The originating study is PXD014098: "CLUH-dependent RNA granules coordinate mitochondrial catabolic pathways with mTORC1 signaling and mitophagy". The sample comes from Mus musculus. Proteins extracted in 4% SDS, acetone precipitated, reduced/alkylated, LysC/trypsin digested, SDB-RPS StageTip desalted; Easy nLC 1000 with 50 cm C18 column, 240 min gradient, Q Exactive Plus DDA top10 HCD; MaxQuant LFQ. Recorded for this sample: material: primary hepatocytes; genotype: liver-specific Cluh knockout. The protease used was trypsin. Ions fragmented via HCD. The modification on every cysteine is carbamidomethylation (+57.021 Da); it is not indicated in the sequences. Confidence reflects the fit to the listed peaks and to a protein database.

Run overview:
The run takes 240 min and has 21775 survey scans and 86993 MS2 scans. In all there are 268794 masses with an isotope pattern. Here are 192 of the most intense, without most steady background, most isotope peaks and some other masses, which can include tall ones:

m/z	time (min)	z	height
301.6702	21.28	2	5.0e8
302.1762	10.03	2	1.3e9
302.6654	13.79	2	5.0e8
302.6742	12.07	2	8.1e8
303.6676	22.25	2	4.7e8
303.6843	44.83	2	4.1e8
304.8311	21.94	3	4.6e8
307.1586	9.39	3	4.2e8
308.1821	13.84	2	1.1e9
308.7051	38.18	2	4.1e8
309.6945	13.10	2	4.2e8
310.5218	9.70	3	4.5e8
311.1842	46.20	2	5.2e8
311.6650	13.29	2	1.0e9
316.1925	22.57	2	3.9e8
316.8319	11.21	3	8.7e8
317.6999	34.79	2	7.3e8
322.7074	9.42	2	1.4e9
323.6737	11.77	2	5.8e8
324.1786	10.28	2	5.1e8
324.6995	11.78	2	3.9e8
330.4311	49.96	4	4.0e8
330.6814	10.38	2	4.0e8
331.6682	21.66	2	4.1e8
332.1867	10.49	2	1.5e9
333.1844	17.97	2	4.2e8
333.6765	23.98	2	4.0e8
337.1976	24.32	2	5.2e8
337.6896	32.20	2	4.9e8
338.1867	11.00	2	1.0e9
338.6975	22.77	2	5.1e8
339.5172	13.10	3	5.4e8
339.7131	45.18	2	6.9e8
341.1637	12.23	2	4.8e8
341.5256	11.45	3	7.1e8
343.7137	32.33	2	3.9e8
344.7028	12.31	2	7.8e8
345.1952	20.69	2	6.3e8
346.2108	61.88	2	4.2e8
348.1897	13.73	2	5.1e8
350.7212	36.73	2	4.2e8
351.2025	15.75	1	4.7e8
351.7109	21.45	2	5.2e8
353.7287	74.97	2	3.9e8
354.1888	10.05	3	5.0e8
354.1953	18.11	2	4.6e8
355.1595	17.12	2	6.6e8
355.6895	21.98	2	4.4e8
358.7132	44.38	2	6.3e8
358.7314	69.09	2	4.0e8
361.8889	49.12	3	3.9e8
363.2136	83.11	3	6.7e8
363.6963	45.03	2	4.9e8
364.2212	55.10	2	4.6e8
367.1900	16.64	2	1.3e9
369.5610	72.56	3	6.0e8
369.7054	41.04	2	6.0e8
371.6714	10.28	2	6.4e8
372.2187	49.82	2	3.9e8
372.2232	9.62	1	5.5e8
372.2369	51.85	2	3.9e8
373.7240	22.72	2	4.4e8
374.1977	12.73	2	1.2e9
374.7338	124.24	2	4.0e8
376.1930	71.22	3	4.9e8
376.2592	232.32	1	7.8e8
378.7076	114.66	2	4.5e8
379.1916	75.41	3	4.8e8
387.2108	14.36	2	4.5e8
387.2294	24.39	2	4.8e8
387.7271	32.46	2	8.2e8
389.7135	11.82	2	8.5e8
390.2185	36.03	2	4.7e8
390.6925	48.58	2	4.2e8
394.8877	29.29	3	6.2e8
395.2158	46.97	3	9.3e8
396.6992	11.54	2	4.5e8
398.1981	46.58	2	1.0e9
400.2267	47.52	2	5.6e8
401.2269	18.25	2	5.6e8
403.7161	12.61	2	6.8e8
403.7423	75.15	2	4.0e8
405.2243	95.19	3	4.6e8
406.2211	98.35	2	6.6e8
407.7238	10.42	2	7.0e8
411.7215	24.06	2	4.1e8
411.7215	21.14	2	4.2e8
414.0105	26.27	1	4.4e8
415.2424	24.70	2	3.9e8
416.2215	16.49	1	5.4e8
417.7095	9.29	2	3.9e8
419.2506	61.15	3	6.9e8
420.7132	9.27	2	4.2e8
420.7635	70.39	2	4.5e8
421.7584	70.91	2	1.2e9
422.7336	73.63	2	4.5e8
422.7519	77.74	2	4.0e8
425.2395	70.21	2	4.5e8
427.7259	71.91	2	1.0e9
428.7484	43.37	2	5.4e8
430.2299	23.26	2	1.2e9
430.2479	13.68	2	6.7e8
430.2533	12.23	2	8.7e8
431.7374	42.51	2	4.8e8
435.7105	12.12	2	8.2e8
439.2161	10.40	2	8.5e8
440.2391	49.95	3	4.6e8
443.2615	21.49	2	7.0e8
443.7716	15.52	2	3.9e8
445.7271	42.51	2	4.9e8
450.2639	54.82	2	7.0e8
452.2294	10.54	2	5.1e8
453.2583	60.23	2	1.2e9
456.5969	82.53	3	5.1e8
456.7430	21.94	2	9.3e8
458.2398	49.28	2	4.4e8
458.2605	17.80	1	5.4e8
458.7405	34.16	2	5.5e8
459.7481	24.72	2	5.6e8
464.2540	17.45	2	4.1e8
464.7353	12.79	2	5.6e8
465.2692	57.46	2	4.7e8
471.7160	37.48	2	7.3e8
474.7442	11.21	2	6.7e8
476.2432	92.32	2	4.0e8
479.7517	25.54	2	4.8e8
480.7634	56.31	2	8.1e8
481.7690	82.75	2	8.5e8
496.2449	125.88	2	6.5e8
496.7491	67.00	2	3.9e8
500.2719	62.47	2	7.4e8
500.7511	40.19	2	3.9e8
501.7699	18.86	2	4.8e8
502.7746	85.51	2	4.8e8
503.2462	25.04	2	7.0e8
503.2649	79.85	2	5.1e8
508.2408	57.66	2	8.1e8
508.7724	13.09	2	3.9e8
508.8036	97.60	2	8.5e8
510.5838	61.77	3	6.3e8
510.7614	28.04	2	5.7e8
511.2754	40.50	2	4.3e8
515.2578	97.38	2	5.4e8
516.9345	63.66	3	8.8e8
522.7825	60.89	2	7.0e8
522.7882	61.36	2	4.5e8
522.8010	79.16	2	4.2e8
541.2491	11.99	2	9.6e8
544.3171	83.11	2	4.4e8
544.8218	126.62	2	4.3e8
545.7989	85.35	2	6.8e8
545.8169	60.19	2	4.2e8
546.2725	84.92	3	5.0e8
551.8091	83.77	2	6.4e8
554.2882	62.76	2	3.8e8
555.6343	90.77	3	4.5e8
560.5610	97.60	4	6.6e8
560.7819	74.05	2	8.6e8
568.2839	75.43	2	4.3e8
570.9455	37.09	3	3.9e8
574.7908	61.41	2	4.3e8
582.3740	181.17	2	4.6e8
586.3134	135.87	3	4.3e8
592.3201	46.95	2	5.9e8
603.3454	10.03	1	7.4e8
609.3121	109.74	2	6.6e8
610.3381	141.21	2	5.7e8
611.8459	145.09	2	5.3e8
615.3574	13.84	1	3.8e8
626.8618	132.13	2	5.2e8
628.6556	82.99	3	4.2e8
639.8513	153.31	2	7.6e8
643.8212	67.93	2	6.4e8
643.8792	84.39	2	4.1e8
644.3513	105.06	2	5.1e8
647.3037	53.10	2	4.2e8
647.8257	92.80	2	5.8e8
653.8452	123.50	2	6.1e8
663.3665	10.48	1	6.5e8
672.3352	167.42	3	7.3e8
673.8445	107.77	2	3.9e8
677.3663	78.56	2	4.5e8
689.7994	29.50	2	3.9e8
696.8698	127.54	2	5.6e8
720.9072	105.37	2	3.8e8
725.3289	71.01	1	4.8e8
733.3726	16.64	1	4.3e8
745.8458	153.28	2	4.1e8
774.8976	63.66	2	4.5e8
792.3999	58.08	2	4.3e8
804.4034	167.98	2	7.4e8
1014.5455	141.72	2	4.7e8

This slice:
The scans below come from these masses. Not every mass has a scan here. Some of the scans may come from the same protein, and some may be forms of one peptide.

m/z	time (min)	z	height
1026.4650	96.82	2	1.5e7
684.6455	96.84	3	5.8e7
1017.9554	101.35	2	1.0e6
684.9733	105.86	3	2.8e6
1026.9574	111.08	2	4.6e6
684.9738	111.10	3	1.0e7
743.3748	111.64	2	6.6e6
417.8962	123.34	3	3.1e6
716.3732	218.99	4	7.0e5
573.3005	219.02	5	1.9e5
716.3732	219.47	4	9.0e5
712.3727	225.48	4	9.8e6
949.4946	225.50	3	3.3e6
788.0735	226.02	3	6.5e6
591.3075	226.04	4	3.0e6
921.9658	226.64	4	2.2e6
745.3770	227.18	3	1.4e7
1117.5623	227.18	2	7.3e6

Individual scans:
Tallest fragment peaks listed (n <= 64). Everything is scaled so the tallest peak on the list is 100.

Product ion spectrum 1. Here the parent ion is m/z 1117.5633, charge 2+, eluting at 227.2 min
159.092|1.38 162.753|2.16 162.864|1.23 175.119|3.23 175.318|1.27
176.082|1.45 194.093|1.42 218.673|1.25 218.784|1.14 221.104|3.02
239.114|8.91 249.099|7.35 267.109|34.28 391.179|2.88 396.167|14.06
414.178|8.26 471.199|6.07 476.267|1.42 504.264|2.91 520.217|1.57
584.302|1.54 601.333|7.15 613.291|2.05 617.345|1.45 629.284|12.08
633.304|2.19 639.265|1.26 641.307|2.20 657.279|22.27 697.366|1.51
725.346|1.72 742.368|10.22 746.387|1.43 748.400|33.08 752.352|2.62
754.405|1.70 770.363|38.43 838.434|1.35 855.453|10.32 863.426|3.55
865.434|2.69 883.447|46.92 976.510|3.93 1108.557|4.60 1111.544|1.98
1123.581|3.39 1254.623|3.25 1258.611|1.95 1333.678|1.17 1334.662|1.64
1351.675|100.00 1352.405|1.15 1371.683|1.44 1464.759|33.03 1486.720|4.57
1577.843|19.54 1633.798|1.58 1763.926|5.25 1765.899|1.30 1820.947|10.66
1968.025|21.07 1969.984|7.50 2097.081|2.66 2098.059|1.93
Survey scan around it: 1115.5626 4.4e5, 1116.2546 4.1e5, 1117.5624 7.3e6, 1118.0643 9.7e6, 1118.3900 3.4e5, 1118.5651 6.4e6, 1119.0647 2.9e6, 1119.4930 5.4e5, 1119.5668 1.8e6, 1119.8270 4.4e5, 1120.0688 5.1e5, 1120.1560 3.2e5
Ion assignments: immonium W 159.092, y1 175.119, a2 239.114, b2-H2O 249.099, b2 267.109, internal FGW 391.179, b3-H2O 396.167, b3 414.178, b4 471.199, internal FGWI 504.264, internal EFGW 520.217, y5-NH3 584.302, y5 601.333, a5 629.284, b5-H2O 639.265, b5 657.279, a6 742.368, y6 748.400, b6-H2O 752.352, b6 770.363, a7 855.453, y7 863.426, b7-H2O 865.434, b7 883.447, y8 976.510, prec-H2O 2+ 1108.557, b9 1111.544, y9 1123.581, y10 1254.623, b10 1258.611, y11 1351.675, b11 1371.683, y12 1464.759, b12 1486.720, y13 1577.843, b13 1633.798, y14 1763.926, y15 1820.947, y16 1968.025
Best hit: HEFGWIIPMFLDFPLSER
Chance of being right: 0.99
From: Liver carboxylesterase 1 (Ces1, Q8VCC2)

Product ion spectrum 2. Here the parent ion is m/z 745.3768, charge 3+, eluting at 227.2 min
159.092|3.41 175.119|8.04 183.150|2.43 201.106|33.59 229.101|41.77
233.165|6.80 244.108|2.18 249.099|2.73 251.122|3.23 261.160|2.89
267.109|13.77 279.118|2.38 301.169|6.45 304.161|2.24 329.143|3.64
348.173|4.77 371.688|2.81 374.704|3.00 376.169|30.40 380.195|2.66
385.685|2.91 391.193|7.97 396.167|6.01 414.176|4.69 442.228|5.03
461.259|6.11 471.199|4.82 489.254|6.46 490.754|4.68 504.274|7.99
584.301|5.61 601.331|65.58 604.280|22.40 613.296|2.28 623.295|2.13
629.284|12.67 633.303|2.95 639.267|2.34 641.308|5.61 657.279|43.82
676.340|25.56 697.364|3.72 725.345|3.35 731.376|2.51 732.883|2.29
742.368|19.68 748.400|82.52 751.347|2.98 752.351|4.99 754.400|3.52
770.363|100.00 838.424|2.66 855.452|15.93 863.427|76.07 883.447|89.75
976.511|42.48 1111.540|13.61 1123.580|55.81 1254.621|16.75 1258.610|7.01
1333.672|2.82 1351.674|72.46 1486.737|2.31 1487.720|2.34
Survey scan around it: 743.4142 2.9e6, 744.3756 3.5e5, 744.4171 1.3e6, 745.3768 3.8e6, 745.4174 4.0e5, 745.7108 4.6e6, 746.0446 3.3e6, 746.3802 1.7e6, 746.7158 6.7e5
The same neutral mass as scan 1, at another charge and at about the same time. Shared peaks include scan 1's y1, y5, y6, y7, y8, y9, y10 and y11.
Ion assignments: immonium W 159.092, y1 175.119, internal PM-CO 201.106, internal PM 229.101, internal FL-CO 233.165, internal GW 244.108, b2-H2O 249.099, internal MF-CO 251.122, internal FL 261.160, b2 267.109, internal MF 279.118, y5 2+ 301.169, y2 304.161, b5 2+ 329.143, y6 2+ 374.704, internal PMF 376.169, b6 2+ 385.685, y3 391.193, b3-H2O 396.167, b3 414.176, b7 2+ 442.228, b4 471.199, internal IPMF 489.254, b8 2+ 490.754, y4 504.274, y5-NH3 584.301, y5 601.331, internal PMFLD 604.280, a5 629.284, b5-H2O 639.267, b5 657.279, y11 2+ 676.340, y6-NH3 731.376, y12 2+ 732.883, a6 742.368, y6 748.400, internal PMFLDF 751.347, b6-H2O 752.351, b6 770.363, a7 855.452, y7 863.427, b7 883.447, y8 976.511, b9 1111.540, y9 1123.580, y10 1254.621, b10 1258.610, y11-H2O 1333.672, y11 1351.674
Best hit: HEFGWIIPMFLDFPLSER
Chance of being right: 0.99
From: Liver carboxylesterase 1 (Ces1, Q8VCC2)

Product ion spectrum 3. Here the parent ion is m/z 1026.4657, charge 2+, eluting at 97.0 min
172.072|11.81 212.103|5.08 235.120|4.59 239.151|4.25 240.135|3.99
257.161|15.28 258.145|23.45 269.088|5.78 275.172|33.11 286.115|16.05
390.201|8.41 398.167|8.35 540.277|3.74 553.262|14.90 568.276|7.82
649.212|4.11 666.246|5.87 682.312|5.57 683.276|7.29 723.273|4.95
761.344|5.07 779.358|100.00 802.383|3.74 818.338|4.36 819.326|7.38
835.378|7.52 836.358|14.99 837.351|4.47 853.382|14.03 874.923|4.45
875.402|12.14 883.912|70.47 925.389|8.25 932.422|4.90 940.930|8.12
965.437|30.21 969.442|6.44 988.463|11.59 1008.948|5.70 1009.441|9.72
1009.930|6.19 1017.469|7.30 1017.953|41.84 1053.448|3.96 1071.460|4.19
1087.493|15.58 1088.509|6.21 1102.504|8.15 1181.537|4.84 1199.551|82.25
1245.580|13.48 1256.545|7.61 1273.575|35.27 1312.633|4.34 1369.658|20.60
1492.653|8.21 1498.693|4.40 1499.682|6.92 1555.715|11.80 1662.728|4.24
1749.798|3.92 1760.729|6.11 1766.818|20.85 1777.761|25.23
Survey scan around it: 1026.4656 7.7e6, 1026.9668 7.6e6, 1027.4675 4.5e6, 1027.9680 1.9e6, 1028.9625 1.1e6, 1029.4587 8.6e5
Ion assignments: b2 172.072, internal NP 212.103, internal PH 235.120, y2-H2O 257.161, y2-NH3 258.145, b3-NH3 269.088, y2 275.172, b3 286.115, y3 390.201, internal PNGE 398.167, y4 553.262, internal PNGEGL 568.276, b7-NH3 666.246, y5 682.312, b7 683.276, b8-NH3 723.273, y6-H2O 761.344, y6 779.358, y14 2+ 835.378, b9-NH3 836.358, b9 853.382, y15-NH3 2+ 875.402, y15 2+ 883.912, b10-H2O 932.422, y16 2+ 940.930, y7 965.437, y17 2+ 969.442, prec-H2O 2+ 1017.469, prec-NH3 2+ 1017.953, b11 1087.493, y8 1102.504, y9-H2O 1181.537, y9 1199.551, a12 1245.580, b12-NH3 1256.545, b12 1273.575, y10 1312.633, y11 1369.658, y12 1498.693, b14 1499.682, y13 1555.715, b15 1662.728, y15-NH3 1749.798, b16-NH3 1760.729, y15 1766.818, b16 1777.761
Best hit: NGNPNGEGLPHWPEYDQK
Chance of being right: 0.99
From: Liver carboxylesterase 1 (Ces1, Q8VCC2)

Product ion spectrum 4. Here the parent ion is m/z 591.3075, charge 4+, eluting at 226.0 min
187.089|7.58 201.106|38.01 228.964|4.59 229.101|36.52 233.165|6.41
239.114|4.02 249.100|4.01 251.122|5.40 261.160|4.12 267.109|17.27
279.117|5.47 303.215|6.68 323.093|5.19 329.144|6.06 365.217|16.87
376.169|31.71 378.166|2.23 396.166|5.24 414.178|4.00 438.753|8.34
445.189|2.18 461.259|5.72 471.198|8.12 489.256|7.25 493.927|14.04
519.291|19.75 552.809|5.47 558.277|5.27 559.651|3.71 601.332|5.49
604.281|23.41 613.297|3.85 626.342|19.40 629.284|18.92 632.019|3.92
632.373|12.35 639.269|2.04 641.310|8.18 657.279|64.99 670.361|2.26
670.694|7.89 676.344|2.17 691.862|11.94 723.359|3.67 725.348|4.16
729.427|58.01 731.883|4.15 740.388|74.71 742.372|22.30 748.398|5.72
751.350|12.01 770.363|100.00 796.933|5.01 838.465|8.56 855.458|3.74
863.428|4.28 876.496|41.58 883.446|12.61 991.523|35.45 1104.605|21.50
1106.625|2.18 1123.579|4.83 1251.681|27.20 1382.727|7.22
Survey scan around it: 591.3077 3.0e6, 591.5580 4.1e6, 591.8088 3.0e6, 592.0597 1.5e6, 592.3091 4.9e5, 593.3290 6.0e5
Relative to scan 1, this peptide measures about 128.09 Da heavier. The peaks in common include that scan's b2, b3, b4, b5, b6 and b7. Shifted by that mass: scan 1's y1 to 303.215 (y2 here), y5 to 729.427 (y6 here), y6 to 876.496 (y7 here), y7 to 991.523 (y8 here), y8 to 1104.605 (y9 here).
Ion assignments: internal PM-CO 201.106, internal PM 229.101, internal FL-CO 233.165, a2 239.114, b2-H2O 249.100, internal MF-CO 251.122, internal FL 261.160, b2 267.109, internal MF 279.117, y2 303.215, b5 2+ 329.144, y6 2+ 365.217, internal PMF 376.169, b3-H2O 396.166, b3 414.178, y7 2+ 438.753, b4 471.198, internal IPMF 489.256, y12 3+ 493.927, y4 519.291, y9 2+ 552.809, internal PMFLD 604.281, y10 2+ 626.342, a5 629.284, y5 632.373, b5-H2O 639.269, b5 657.279, y11 2+ 691.862, y6 729.427, y12-NH3 2+ 731.883, y12 2+ 740.388, a6 742.372, internal PMFLDF 751.350, b6 770.363, y13 2+ 796.933, a7 855.458, y7 876.496, b7 883.446, y8 991.523, y9 1104.605, y10 1251.681, y11 1382.727
Best hit: HEFGWIIPMFLDFPLSERK
Chance of being right: 0.99
From: Liver carboxylesterase 1 (Ces1, Q8VCC2)

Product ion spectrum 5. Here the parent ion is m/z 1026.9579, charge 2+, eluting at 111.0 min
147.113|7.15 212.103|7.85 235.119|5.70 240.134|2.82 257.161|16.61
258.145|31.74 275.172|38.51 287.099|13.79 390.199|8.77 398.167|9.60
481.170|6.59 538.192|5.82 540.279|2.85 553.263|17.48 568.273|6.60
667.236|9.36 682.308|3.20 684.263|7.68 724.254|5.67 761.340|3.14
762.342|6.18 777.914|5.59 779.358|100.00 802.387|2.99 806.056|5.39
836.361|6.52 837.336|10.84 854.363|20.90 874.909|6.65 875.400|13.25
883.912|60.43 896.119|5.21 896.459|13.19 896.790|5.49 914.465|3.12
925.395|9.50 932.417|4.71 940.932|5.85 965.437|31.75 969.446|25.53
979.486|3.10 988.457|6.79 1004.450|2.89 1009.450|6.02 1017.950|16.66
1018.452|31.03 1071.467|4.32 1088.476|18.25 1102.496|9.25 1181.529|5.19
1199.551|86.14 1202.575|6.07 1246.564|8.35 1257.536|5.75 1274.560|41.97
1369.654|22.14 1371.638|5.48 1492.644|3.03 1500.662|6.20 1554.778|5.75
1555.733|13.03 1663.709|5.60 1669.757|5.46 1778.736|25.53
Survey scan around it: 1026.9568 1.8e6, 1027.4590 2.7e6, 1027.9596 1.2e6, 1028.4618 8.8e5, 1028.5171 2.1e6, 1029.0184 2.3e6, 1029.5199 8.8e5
Compared with scan 3, this peptide measures about 0.98 Da heavier. The peaks in common include scan 3's y7, y8, y9, y11, y13, y15 2+, y16 2+ and y17 2+. Shifted by that mass: that scan's b3 to 287.099, b7 to 684.263, b9 to 854.363, b11 to 1088.476, b12 to 1274.560.
Ion assignments: y1 147.113, internal NP 212.103, internal PH 235.119, y2-H2O 257.161, y2-NH3 258.145, y2 275.172, b3 287.099, y3 390.199, internal PNGE 398.167, b5-NH3 481.170, b6-NH3 538.192, y4 553.263, internal PNGEGL 568.273, b7-NH3 667.236, y5 682.308, b7 684.263, b8-NH3 724.254, y6-H2O 761.340, y6 779.358, b9-H2O 836.361, b9-NH3 837.336, b9 854.363, y15-H2O 2+ 874.909, y15-NH3 2+ 875.400, y15 2+ 883.912, y16-NH3 2+ 932.417, y16 2+ 940.932, y7 965.437, y17 2+ 969.446, prec-H2O 2+ 1017.950, prec-NH3 2+ 1018.452, b11 1088.476, y8 1102.496, y9-H2O 1181.529, y9 1199.551, a12 1246.564, b12-NH3 1257.536, b12 1274.560, y11 1369.654, b14 1500.662, y13 1555.733, b15 1663.709, y14 1669.757, b16 1778.736
Best hit: N(deam)GNPNGEGLPHWPEYDQK
Chance of being right: 0.98
From: Liver carboxylesterase 1 (Ces1, Q8VCC2)

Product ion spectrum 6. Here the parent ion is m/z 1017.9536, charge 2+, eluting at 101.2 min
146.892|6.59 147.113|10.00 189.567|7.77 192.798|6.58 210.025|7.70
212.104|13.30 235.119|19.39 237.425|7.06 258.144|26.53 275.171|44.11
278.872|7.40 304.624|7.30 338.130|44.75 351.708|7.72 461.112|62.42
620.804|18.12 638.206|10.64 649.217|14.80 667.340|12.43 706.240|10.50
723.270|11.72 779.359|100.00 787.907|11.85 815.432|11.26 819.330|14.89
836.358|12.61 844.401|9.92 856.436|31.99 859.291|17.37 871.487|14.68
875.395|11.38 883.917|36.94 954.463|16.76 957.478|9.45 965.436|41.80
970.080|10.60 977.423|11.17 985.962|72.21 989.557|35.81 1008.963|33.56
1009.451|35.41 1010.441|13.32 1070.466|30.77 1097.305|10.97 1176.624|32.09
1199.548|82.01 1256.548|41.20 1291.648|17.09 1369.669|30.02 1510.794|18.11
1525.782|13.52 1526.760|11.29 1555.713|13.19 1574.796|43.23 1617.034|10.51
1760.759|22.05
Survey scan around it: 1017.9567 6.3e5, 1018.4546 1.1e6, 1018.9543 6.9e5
Ion assignments: y1 147.113, internal NP 212.104, internal PH 235.119, y2-NH3 258.144, y2 275.171, b7-NH3 649.217, b8-NH3 706.240, b8 723.270, y6 779.359, b9-NH3 819.330, b9 836.358, y15-NH3 2+ 875.395, y15 2+ 883.917, y7 965.436, b11 1070.466, y9 1199.548, b12 1256.548, y11 1369.669, y13 1555.713
Best hit: N(-nh3)GNPNGEGLPHWPEYDQK
Chance of being right: 0.30
Not ruled out: NGN(-nh3)PNGEGLPHWPEYDQK (confidence 0.30); NGNPN(-nh3)GEGLPHWPEYDQK (confidence 0.10)
The site of the modification is ambiguous.
From: Liver carboxylesterase 1 (Ces1, Q8VCC2), if the peptide is right

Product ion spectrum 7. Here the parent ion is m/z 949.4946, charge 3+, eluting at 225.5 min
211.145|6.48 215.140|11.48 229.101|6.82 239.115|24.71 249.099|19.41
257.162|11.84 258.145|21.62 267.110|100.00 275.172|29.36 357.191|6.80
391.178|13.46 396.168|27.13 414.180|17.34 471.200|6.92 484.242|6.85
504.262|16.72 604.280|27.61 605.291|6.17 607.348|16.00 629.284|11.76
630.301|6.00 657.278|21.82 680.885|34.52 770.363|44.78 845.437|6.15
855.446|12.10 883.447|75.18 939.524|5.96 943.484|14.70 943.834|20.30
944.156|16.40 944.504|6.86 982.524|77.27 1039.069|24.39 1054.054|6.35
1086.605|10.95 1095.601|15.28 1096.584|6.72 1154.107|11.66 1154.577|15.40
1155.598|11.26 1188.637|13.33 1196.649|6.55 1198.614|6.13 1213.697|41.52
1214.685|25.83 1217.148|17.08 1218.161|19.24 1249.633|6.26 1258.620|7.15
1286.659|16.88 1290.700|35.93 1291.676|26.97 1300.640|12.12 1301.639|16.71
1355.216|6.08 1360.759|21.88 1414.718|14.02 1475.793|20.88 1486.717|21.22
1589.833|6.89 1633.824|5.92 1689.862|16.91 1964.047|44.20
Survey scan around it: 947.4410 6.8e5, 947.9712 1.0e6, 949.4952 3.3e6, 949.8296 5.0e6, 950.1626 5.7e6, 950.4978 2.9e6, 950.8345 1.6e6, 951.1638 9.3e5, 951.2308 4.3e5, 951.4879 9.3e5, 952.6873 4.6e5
Compared with scan 4, the neutral mass is about 484.26 Da heavier. Recurring here: scan 4's b2, b3, b4, b5, b6 and b7. Moved by the same mass, divided by the ion's charge: scan 4's y6 to 1213.697 (y10 here), y6 2+ to 607.348 (y10 2+ here), y7 to 1360.759 (y11 here), y7 2+ to 680.885 (y11 2+ here), y8 to 1475.793 (y12 here).
Ion assignments: internal IP 211.145, internal PM 229.101, a2 239.115, b2-H2O 249.099, y2-H2O 257.162, y2-NH3 258.145, b2 267.110, y2 275.172, internal GWI 357.191, internal FGW 391.178, b3-H2O 396.168, b3 414.180, b4 471.200, internal FGWI 504.262, internal PMFLD 604.280, y10 2+ 607.348, a5 629.284, b5 657.278, y11 2+ 680.885, b6 770.363, b7 883.447, prec-H2O 3+ 943.484, prec-NH3 3+ 943.834, y16 2+ 982.524, y17 2+ 1039.069, y18-H2O 2+ 1086.605, y18 2+ 1095.601, y19 2+ 1188.637, y10-NH3 1196.649, y10 1213.697, y20 2+ 1217.148, b10 1258.620, b21 2+ 1286.659, y21 2+ 1290.700, y22 2+ 1355.216, y11 1360.759, y12 1475.793, b12 1486.717, y16 1964.047
Best hit: HEFGWIIPMFLDFPLSERKLDQK
Chance of being right: 0.99
From: Liver carboxylesterase 1 (Ces1, Q8VCC2)

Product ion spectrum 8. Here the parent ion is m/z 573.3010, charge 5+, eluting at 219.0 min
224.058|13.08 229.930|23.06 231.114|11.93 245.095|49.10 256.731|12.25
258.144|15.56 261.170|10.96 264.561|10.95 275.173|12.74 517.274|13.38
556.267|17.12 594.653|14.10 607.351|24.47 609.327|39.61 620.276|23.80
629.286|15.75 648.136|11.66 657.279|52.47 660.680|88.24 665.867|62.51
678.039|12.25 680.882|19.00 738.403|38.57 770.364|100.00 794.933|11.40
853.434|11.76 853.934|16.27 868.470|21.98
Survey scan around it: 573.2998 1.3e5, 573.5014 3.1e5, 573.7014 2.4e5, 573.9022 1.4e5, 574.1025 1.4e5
Relative to scan 7, the neutral mass is about 16.01 Da heavier. Shared peaks include scan 7's b5, b6, y2, y10 2+ and y11 2+.
Ion assignments: internal PM(ox) 245.095, y2-NH3 258.144, y2 275.173, y10 2+ 607.351, internal PM(ox)FLD 620.276, a5 629.286, b5 657.279, y16 3+ 660.680, y11 2+ 680.882, y12 2+ 738.403, b6 770.364, y13 2+ 794.933, y14 2+ 868.470
Best hit: HEFGWIIPM(ox)FLDFPLSERKLDQK
Chance of being right: 0.90
From: Liver carboxylesterase 1 (Ces1, Q8VCC2)

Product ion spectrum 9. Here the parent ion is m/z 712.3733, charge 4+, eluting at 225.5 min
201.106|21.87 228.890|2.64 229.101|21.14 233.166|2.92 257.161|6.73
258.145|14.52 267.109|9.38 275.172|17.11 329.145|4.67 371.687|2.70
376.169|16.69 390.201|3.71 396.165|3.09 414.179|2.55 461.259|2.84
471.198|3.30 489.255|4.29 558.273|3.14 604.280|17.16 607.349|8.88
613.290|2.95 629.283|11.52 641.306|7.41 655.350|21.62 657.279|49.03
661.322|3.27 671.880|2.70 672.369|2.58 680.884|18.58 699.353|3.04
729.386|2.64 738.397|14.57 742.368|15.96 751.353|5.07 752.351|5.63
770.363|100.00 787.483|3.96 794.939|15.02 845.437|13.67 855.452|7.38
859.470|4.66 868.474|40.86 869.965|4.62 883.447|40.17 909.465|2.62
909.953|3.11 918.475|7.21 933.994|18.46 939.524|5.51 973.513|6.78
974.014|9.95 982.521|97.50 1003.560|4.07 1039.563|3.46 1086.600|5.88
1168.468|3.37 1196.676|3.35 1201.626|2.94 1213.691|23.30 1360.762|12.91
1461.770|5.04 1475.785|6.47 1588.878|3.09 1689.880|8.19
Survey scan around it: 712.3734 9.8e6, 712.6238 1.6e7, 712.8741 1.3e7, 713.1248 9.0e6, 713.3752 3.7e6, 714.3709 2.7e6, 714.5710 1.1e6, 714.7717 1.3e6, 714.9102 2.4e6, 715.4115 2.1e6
Same neutral mass as scan 7, in a different charge state and at about the same time. Recurring here: scan 7's b7, y2, y10, y10 2+, y11, y11 2+, y12 and y16 2+.
Ion assignments: internal PM-CO 201.106, internal PM 229.101, y2-H2O 257.161, y2-NH3 258.145, b2 267.109, y2 275.172, b5 2+ 329.145, internal PMF 376.169, y3 390.201, b3-H2O 396.165, b3 414.179, b4 471.198, internal IPMF 489.255, internal PMFLD 604.280, y10 2+ 607.349, a5 629.283, y16 3+ 655.350, b5 657.279, y11-H2O 2+ 671.880, y11-NH3 2+ 672.369, y11 2+ 680.884, y12-H2O 2+ 729.386, y12 2+ 738.397, a6 742.368, internal PMFLDF 751.353, b6-H2O 752.351, b6 770.363, y6 787.483, y13 2+ 794.939, a7 855.452, y14-H2O 2+ 859.470, y14 2+ 868.474, b7 883.447, y15 2+ 933.994, y16-H2O 2+ 973.513, y16-NH3 2+ 974.014, y16 2+ 982.521, y8 1003.560, y18-H2O 2+ 1086.600, y10 1213.691, y11 1360.762, y12 1475.785, y13 1588.878
Best hit: HEFGWIIPMFLDFPLSERKLDQK
Chance of being right: 0.99
From: Liver carboxylesterase 1 (Ces1, Q8VCC2)

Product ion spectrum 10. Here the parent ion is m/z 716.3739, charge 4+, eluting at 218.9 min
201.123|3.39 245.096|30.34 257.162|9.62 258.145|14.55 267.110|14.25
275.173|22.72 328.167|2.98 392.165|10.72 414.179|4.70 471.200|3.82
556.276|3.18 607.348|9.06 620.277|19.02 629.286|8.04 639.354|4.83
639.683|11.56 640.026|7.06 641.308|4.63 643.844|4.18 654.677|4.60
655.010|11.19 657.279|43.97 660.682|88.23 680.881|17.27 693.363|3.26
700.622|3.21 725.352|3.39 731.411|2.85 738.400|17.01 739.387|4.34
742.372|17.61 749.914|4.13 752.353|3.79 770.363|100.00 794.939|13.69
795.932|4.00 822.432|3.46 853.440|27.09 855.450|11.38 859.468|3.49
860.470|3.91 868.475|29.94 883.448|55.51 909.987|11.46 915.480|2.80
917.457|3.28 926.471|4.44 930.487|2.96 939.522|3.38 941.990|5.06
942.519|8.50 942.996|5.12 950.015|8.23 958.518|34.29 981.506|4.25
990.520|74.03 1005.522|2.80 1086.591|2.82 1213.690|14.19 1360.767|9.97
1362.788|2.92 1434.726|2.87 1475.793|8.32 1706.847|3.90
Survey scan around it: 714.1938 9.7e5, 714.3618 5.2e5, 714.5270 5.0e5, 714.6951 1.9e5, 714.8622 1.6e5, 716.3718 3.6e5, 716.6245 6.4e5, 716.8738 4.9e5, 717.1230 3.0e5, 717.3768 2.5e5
The same neutral mass as scan 8, in a different charge state and at about the same time. Shared peaks include that scan's b6, y2, y10 2+, y11 2+, y12 2+, y13 2+, y14 2+ and y16 3+.
Ion assignments: internal LS 201.123, internal PM(ox) 245.096, y2-H2O 257.162, y2-NH3 258.145, b2 267.110, y2 275.173, internal PM(ox)F 392.165, b3 414.179, b4 471.200, y10 2+ 607.348, internal PM(ox)FLD 620.277, a5 629.286, b5 657.279, y16 3+ 660.682, y11 2+ 680.881, y12 2+ 738.400, a6 742.372, b6-H2O 752.353, b6 770.363, y13 2+ 794.939, a7 855.450, y14-H2O 2+ 859.468, y14 2+ 868.475, b7 883.448, y15 2+ 941.990, y16-CH4SO 2+ 958.518, y16-H2O 2+ 981.506, y16 2+ 990.520, y10 1213.690, y11 1360.767, y12 1475.793
Best hit: HEFGWIIPM(ox)FLDFPLSERKLDQK
Chance of being right: 0.99
From: Liver carboxylesterase 1 (Ces1, Q8VCC2)

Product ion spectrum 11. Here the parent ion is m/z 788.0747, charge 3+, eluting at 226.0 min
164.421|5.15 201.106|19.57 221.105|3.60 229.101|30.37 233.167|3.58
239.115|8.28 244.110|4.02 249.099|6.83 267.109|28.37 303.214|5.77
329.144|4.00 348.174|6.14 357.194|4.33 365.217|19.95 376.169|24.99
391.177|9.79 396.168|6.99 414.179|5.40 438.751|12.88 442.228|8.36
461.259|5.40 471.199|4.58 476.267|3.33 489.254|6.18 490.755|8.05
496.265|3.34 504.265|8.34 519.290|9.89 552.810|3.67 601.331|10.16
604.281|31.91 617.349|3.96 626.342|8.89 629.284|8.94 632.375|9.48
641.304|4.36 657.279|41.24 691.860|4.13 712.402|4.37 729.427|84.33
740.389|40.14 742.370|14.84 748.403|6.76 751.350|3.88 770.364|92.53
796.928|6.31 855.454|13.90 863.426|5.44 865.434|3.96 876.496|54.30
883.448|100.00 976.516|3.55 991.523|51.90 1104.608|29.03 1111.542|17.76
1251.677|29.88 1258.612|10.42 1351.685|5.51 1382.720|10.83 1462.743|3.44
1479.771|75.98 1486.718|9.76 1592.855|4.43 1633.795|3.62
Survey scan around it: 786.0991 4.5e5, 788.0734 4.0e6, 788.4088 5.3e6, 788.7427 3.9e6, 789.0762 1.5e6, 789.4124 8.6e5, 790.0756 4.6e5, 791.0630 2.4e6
The same neutral mass as scan 4, in a different charge state and at about the same time. Recurring here: that scan's y9, y9 2+, y10, y10 2+, y11, y11 2+, y12 2+ and y13 2+.
Ion assignments: internal PM-CO 201.106, internal PM 229.101, a2 239.115, internal GW 244.110, b2-H2O 249.099, b2 267.109, y2 303.214, b5 2+ 329.144, internal GWI 357.194, y6 2+ 365.217, internal PMF 376.169, internal FGW 391.177, b3-H2O 396.168, b3 414.179, y7 2+ 438.751, b7 2+ 442.228, b4 471.199, internal IPMF 489.254, b8 2+ 490.755, y8 2+ 496.265, internal FGWI 504.265, y4 519.290, y9 2+ 552.810, internal PMFLD 604.281, y10 2+ 626.342, a5 629.284, y5 632.375, b5 657.279, y11 2+ 691.860, y6-NH3 712.402, y6 729.427, y12 2+ 740.389, a6 742.370, internal PMFLDF 751.350, b6 770.364, y13 2+ 796.928, a7 855.454, b7-H2O 865.434, y7 876.496, b7 883.448, y8 991.523, y9 1104.608, b9 1111.542, y10 1251.677, b10 1258.612, y11 1382.720, y12-NH3 1462.743, y12 1479.771, b12 1486.718, y13 1592.855, b13 1633.795
Best hit: HEFGWIIPMFLDFPLSERK
Chance of being right: 0.99
From: Liver carboxylesterase 1 (Ces1, Q8VCC2)

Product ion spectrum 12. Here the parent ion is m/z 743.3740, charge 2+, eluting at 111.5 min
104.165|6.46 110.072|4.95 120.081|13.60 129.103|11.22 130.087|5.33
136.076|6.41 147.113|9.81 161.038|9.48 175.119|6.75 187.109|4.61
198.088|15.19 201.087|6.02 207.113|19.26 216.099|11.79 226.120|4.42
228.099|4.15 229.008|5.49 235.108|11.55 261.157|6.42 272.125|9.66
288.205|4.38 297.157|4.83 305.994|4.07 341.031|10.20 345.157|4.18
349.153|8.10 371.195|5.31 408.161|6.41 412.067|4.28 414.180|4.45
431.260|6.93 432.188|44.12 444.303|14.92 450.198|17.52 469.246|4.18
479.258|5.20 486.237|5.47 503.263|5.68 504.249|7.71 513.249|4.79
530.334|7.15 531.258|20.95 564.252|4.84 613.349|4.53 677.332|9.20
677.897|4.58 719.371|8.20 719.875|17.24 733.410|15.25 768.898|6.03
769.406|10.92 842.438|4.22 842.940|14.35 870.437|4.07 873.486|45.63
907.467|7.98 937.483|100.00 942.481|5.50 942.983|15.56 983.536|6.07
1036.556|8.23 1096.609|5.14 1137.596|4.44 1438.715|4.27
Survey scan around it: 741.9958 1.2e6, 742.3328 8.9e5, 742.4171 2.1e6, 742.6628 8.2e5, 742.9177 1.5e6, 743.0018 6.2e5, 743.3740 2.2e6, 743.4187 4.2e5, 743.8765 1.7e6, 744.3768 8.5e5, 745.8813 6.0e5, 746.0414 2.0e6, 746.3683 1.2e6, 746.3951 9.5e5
Ion assignments: immonium F 120.081, y1-H2O 129.103, y1-NH3 130.087, immonium Y 136.076, y1 147.113, internal NT-H2O 198.088, a2 207.113, internal NT 216.099, b2 235.108, y2 261.157, b3 349.153, internal PYM(ox) 408.161, y4 431.260, b4-H2O 432.188, b4 450.198, y8 2+ 469.246, y5 530.334, b5-H2O 531.258, internal PYM(ox)VG 564.252, internal PYM(ox)VGI 677.332, y8-CH4SO 873.486, y8 937.483, y9 1036.556, y10 1137.596
Best hit: SFNTVPYM(ox)VGINK
Chance of being right: 0.99
From: Liver carboxylesterase 1 (Ces1, Q8VCC2)

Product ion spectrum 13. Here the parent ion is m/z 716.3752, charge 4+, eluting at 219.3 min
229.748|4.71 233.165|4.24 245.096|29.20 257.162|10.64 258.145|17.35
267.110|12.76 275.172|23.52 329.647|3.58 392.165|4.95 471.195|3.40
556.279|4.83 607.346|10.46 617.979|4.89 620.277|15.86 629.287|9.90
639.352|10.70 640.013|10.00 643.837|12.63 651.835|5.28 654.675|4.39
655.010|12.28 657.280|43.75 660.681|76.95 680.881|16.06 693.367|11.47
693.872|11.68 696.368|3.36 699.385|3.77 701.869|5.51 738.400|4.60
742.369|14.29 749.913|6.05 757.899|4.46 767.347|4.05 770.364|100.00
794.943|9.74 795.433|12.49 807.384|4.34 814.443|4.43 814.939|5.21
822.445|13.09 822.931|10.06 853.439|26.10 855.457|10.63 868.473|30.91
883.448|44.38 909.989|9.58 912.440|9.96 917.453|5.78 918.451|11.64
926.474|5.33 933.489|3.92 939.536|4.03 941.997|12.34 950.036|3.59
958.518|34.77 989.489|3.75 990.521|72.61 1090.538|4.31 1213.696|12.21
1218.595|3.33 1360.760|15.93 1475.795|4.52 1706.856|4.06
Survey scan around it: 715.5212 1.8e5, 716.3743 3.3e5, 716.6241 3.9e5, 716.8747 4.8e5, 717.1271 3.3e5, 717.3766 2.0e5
Same neutral mass as scan 8, at another charge and at about the same time. The peaks in common include scan 8's b6, y2, y10 2+, y11 2+, y12 2+, y13 2+, y14 2+ and y16 3+.
Ion assignments: internal PM(ox) 245.096, y2-H2O 257.162, y2-NH3 258.145, b2 267.110, y2 275.172, internal PM(ox)F 392.165, b4 471.195, y10 2+ 607.346, internal PM(ox)FLD 620.277, a5 629.287, b5 657.280, y16 3+ 660.681, y11 2+ 680.881, y12 2+ 738.400, a6 742.369, internal PM(ox)FLDF 767.347, b6 770.364, y13 2+ 794.943, a7 855.457, y14 2+ 868.473, b7 883.448, y15-CH4SO 2+ 909.989, y15-NH3 2+ 933.489, y15 2+ 941.997, y16-CH4SO 2+ 958.518, y16 2+ 990.521, y10 1213.696, y11 1360.760, y12 1475.795
Best hit: HEFGWIIPM(ox)FLDFPLSERKLDQK
Chance of being right: 0.99
From: Liver carboxylesterase 1 (Ces1, Q8VCC2)

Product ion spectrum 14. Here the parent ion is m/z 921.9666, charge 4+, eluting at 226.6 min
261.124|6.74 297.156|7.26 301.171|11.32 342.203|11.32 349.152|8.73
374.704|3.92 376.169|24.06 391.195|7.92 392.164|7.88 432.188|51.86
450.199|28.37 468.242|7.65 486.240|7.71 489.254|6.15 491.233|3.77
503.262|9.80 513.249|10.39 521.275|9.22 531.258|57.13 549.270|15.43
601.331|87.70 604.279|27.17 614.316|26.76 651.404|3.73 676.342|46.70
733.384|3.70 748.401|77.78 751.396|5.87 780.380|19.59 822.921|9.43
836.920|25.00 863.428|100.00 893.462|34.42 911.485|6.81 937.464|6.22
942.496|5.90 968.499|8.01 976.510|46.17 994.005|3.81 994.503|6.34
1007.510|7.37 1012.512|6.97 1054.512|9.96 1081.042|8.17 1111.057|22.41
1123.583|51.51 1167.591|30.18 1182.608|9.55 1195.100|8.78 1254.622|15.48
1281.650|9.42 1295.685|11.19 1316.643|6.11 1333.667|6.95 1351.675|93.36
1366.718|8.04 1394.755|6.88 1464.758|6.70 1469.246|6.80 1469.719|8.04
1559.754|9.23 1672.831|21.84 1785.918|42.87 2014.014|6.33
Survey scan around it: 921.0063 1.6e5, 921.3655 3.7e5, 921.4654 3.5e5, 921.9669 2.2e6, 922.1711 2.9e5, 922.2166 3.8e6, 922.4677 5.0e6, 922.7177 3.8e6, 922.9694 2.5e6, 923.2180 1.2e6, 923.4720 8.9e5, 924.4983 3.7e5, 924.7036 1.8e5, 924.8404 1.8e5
Relative to scan 1, the neutral mass is about 1450.73 Da heavier. Shared peaks include that scan's y5, y6, y7, y8, y9, y10, y11 and y12.
Ion assignments: internal PY 261.124, y5 2+ 301.171, b3 349.152, y6 2+ 374.704, internal PMF 376.169, y3 391.195, internal PYM 392.164, b4-H2O 432.188, b4 450.199, internal IPMF 489.254, internal VPYM 491.233, a5 521.275, b5-H2O 531.258, b5 549.270, y5 601.331, internal PMFLD 604.279, y11 2+ 676.342, y6 748.401, y7 863.428, y8 976.510, b18 2+ 1054.512, b19 2+ 1111.057, y9 1123.583, b20 2+ 1167.591, y10 1254.622, b22 2+ 1281.650, y11-H2O 1333.667, y11 1351.675, y12 1464.758, b25 2+ 1469.246
Best hit: SFNTVPYMVGINKHEFGWIIPMFLDFPLSER
Chance of being right: 0.90
From: Liver carboxylesterase 1 (Ces1, Q8VCC2)

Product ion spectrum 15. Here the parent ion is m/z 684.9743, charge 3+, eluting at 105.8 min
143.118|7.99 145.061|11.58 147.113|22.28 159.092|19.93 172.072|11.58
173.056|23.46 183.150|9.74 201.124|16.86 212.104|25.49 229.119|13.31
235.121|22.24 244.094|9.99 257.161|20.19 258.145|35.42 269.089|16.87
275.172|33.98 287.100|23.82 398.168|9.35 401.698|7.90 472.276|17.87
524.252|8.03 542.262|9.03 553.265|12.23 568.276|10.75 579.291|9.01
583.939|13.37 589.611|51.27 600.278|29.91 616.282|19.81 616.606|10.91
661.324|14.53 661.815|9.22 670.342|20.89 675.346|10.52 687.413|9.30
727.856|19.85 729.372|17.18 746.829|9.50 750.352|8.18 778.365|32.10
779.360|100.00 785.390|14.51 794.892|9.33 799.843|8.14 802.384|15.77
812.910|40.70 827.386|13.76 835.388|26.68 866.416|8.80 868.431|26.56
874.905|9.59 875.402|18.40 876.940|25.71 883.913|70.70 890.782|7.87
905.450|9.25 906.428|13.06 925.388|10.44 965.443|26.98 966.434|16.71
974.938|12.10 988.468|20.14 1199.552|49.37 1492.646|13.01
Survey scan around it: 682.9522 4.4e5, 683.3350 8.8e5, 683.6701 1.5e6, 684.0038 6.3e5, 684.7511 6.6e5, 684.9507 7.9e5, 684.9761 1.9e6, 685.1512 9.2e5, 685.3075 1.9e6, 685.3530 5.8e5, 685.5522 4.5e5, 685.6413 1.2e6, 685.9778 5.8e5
The same neutral mass as scan 5, at another charge, but 5 min earlier. Shared peaks include that scan's b3, y1, y2, y4, y6, y7, y9 and y15 2+.
Ion assignments: a2 145.061, y1 147.113, immonium W 159.092, internal GN 172.072, b2 173.056, internal NP 212.104, internal PH 235.121, internal DQ 244.094, y2-H2O 257.161, y2-NH3 258.145, b3-H2O 269.089, y2 275.172, b3 287.100, internal PNGE 398.168, y4 553.265, internal PNGEGL 568.276, y15 3+ 589.611, y9 2+ 600.278, y13 2+ 778.365, y6 779.360, y14 2+ 835.388, y15-H2O 2+ 874.905, y15-NH3 2+ 875.402, y15 2+ 883.913, y7 965.443, y9 1199.552
Best hit: N(deam)GNPNGEGLPHWPEYDQK
Chance of being right: 0.80
Not ruled out: NGN(deam)PNGEGLPHWPEYDQK (confidence 0.15)
The site of the modification is ambiguous.
From: Liver carboxylesterase 1 (Ces1, Q8VCC2)

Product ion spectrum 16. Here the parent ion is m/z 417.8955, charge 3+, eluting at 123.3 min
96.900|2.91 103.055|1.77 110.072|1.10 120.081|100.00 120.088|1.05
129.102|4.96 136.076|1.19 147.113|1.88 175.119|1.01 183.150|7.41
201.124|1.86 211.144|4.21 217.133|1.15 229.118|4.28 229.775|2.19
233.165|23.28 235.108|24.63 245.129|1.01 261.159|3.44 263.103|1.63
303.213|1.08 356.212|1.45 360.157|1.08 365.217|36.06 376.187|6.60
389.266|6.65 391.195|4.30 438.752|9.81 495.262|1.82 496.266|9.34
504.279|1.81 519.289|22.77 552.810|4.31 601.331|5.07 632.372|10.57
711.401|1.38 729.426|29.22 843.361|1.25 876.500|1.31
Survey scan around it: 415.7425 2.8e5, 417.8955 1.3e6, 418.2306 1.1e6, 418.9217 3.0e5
Against scan 4, this peptide measures about 1110.54 Da lighter. Shared peaks include that scan's y2, y4, y5, y6, y6 2+, y7, y7 2+ and y9 2+.
Ion assignments: immonium F 120.081, y1-H2O 129.102, y1 147.113, internal PL-CO 183.150, internal LS 201.124, internal PL 211.144, internal FP-CO 217.133, internal LD 229.118, a2 233.165, internal DF-CO 235.108, internal FP 245.129, b2 261.159, internal DF 263.103, y2 303.213, y6-H2O 2+ 356.212, internal DFP 360.157, y6 2+ 365.217, b3 376.187, y7 2+ 438.752, y8 2+ 496.266, y4 519.289, y9 2+ 552.810, y5 632.372, y6 729.426, y7 876.500
Best hit: FLDFPLSERK
Chance of being right: 0.99
From: Liver carboxylesterase 1 (Ces1, Q8VCC2)

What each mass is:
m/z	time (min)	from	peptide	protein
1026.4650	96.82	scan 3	NGNPNGEGLPHWPEYDQK	Ces1
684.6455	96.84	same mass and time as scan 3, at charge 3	NGNPNGEGLPHWPEYDQK	Ces1
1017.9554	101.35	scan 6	N(-nh3)GNPNGEGLPHWPEYDQK (only a guess)	Ces1, if the peptide is right
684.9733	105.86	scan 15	N(deam)GNPNGEGLPHWPEYDQK (site uncertain)	Ces1
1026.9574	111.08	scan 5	N(deam)GNPNGEGLPHWPEYDQK	Ces1
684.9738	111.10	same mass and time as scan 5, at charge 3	N(deam)GNPNGEGLPHWPEYDQK	Ces1
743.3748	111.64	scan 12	SFNTVPYM(ox)VGINK	Ces1
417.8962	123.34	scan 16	FLDFPLSERK	Ces1
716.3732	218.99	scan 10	HEFGWIIPM(ox)FLDFPLSERKLDQK	Ces1
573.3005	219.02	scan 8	HEFGWIIPM(ox)FLDFPLSERKLDQK	Ces1
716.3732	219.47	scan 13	HEFGWIIPM(ox)FLDFPLSERKLDQK	Ces1
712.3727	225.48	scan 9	HEFGWIIPMFLDFPLSERKLDQK	Ces1
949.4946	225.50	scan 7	HEFGWIIPMFLDFPLSERKLDQK	Ces1
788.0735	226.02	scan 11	HEFGWIIPMFLDFPLSERK	Ces1
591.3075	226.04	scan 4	HEFGWIIPMFLDFPLSERK	Ces1
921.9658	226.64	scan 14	SFNTVPYMVGINKHEFGWIIPMFLDFPLSER	Ces1
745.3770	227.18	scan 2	HEFGWIIPMFLDFPLSER	Ces1
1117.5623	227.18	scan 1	HEFGWIIPMFLDFPLSER	Ces1

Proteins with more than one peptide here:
- Scans 1, 2, 3, 4, 5, 7, 8, 9, 10, 11, 12, 13, 14, 15 and 16: 7 peptides of Liver carboxylesterase 1 (Ces1, Q8VCC2). These scans cover residues 339-374 and 504-521 of its 565 residues. Scan 6 may belong here too.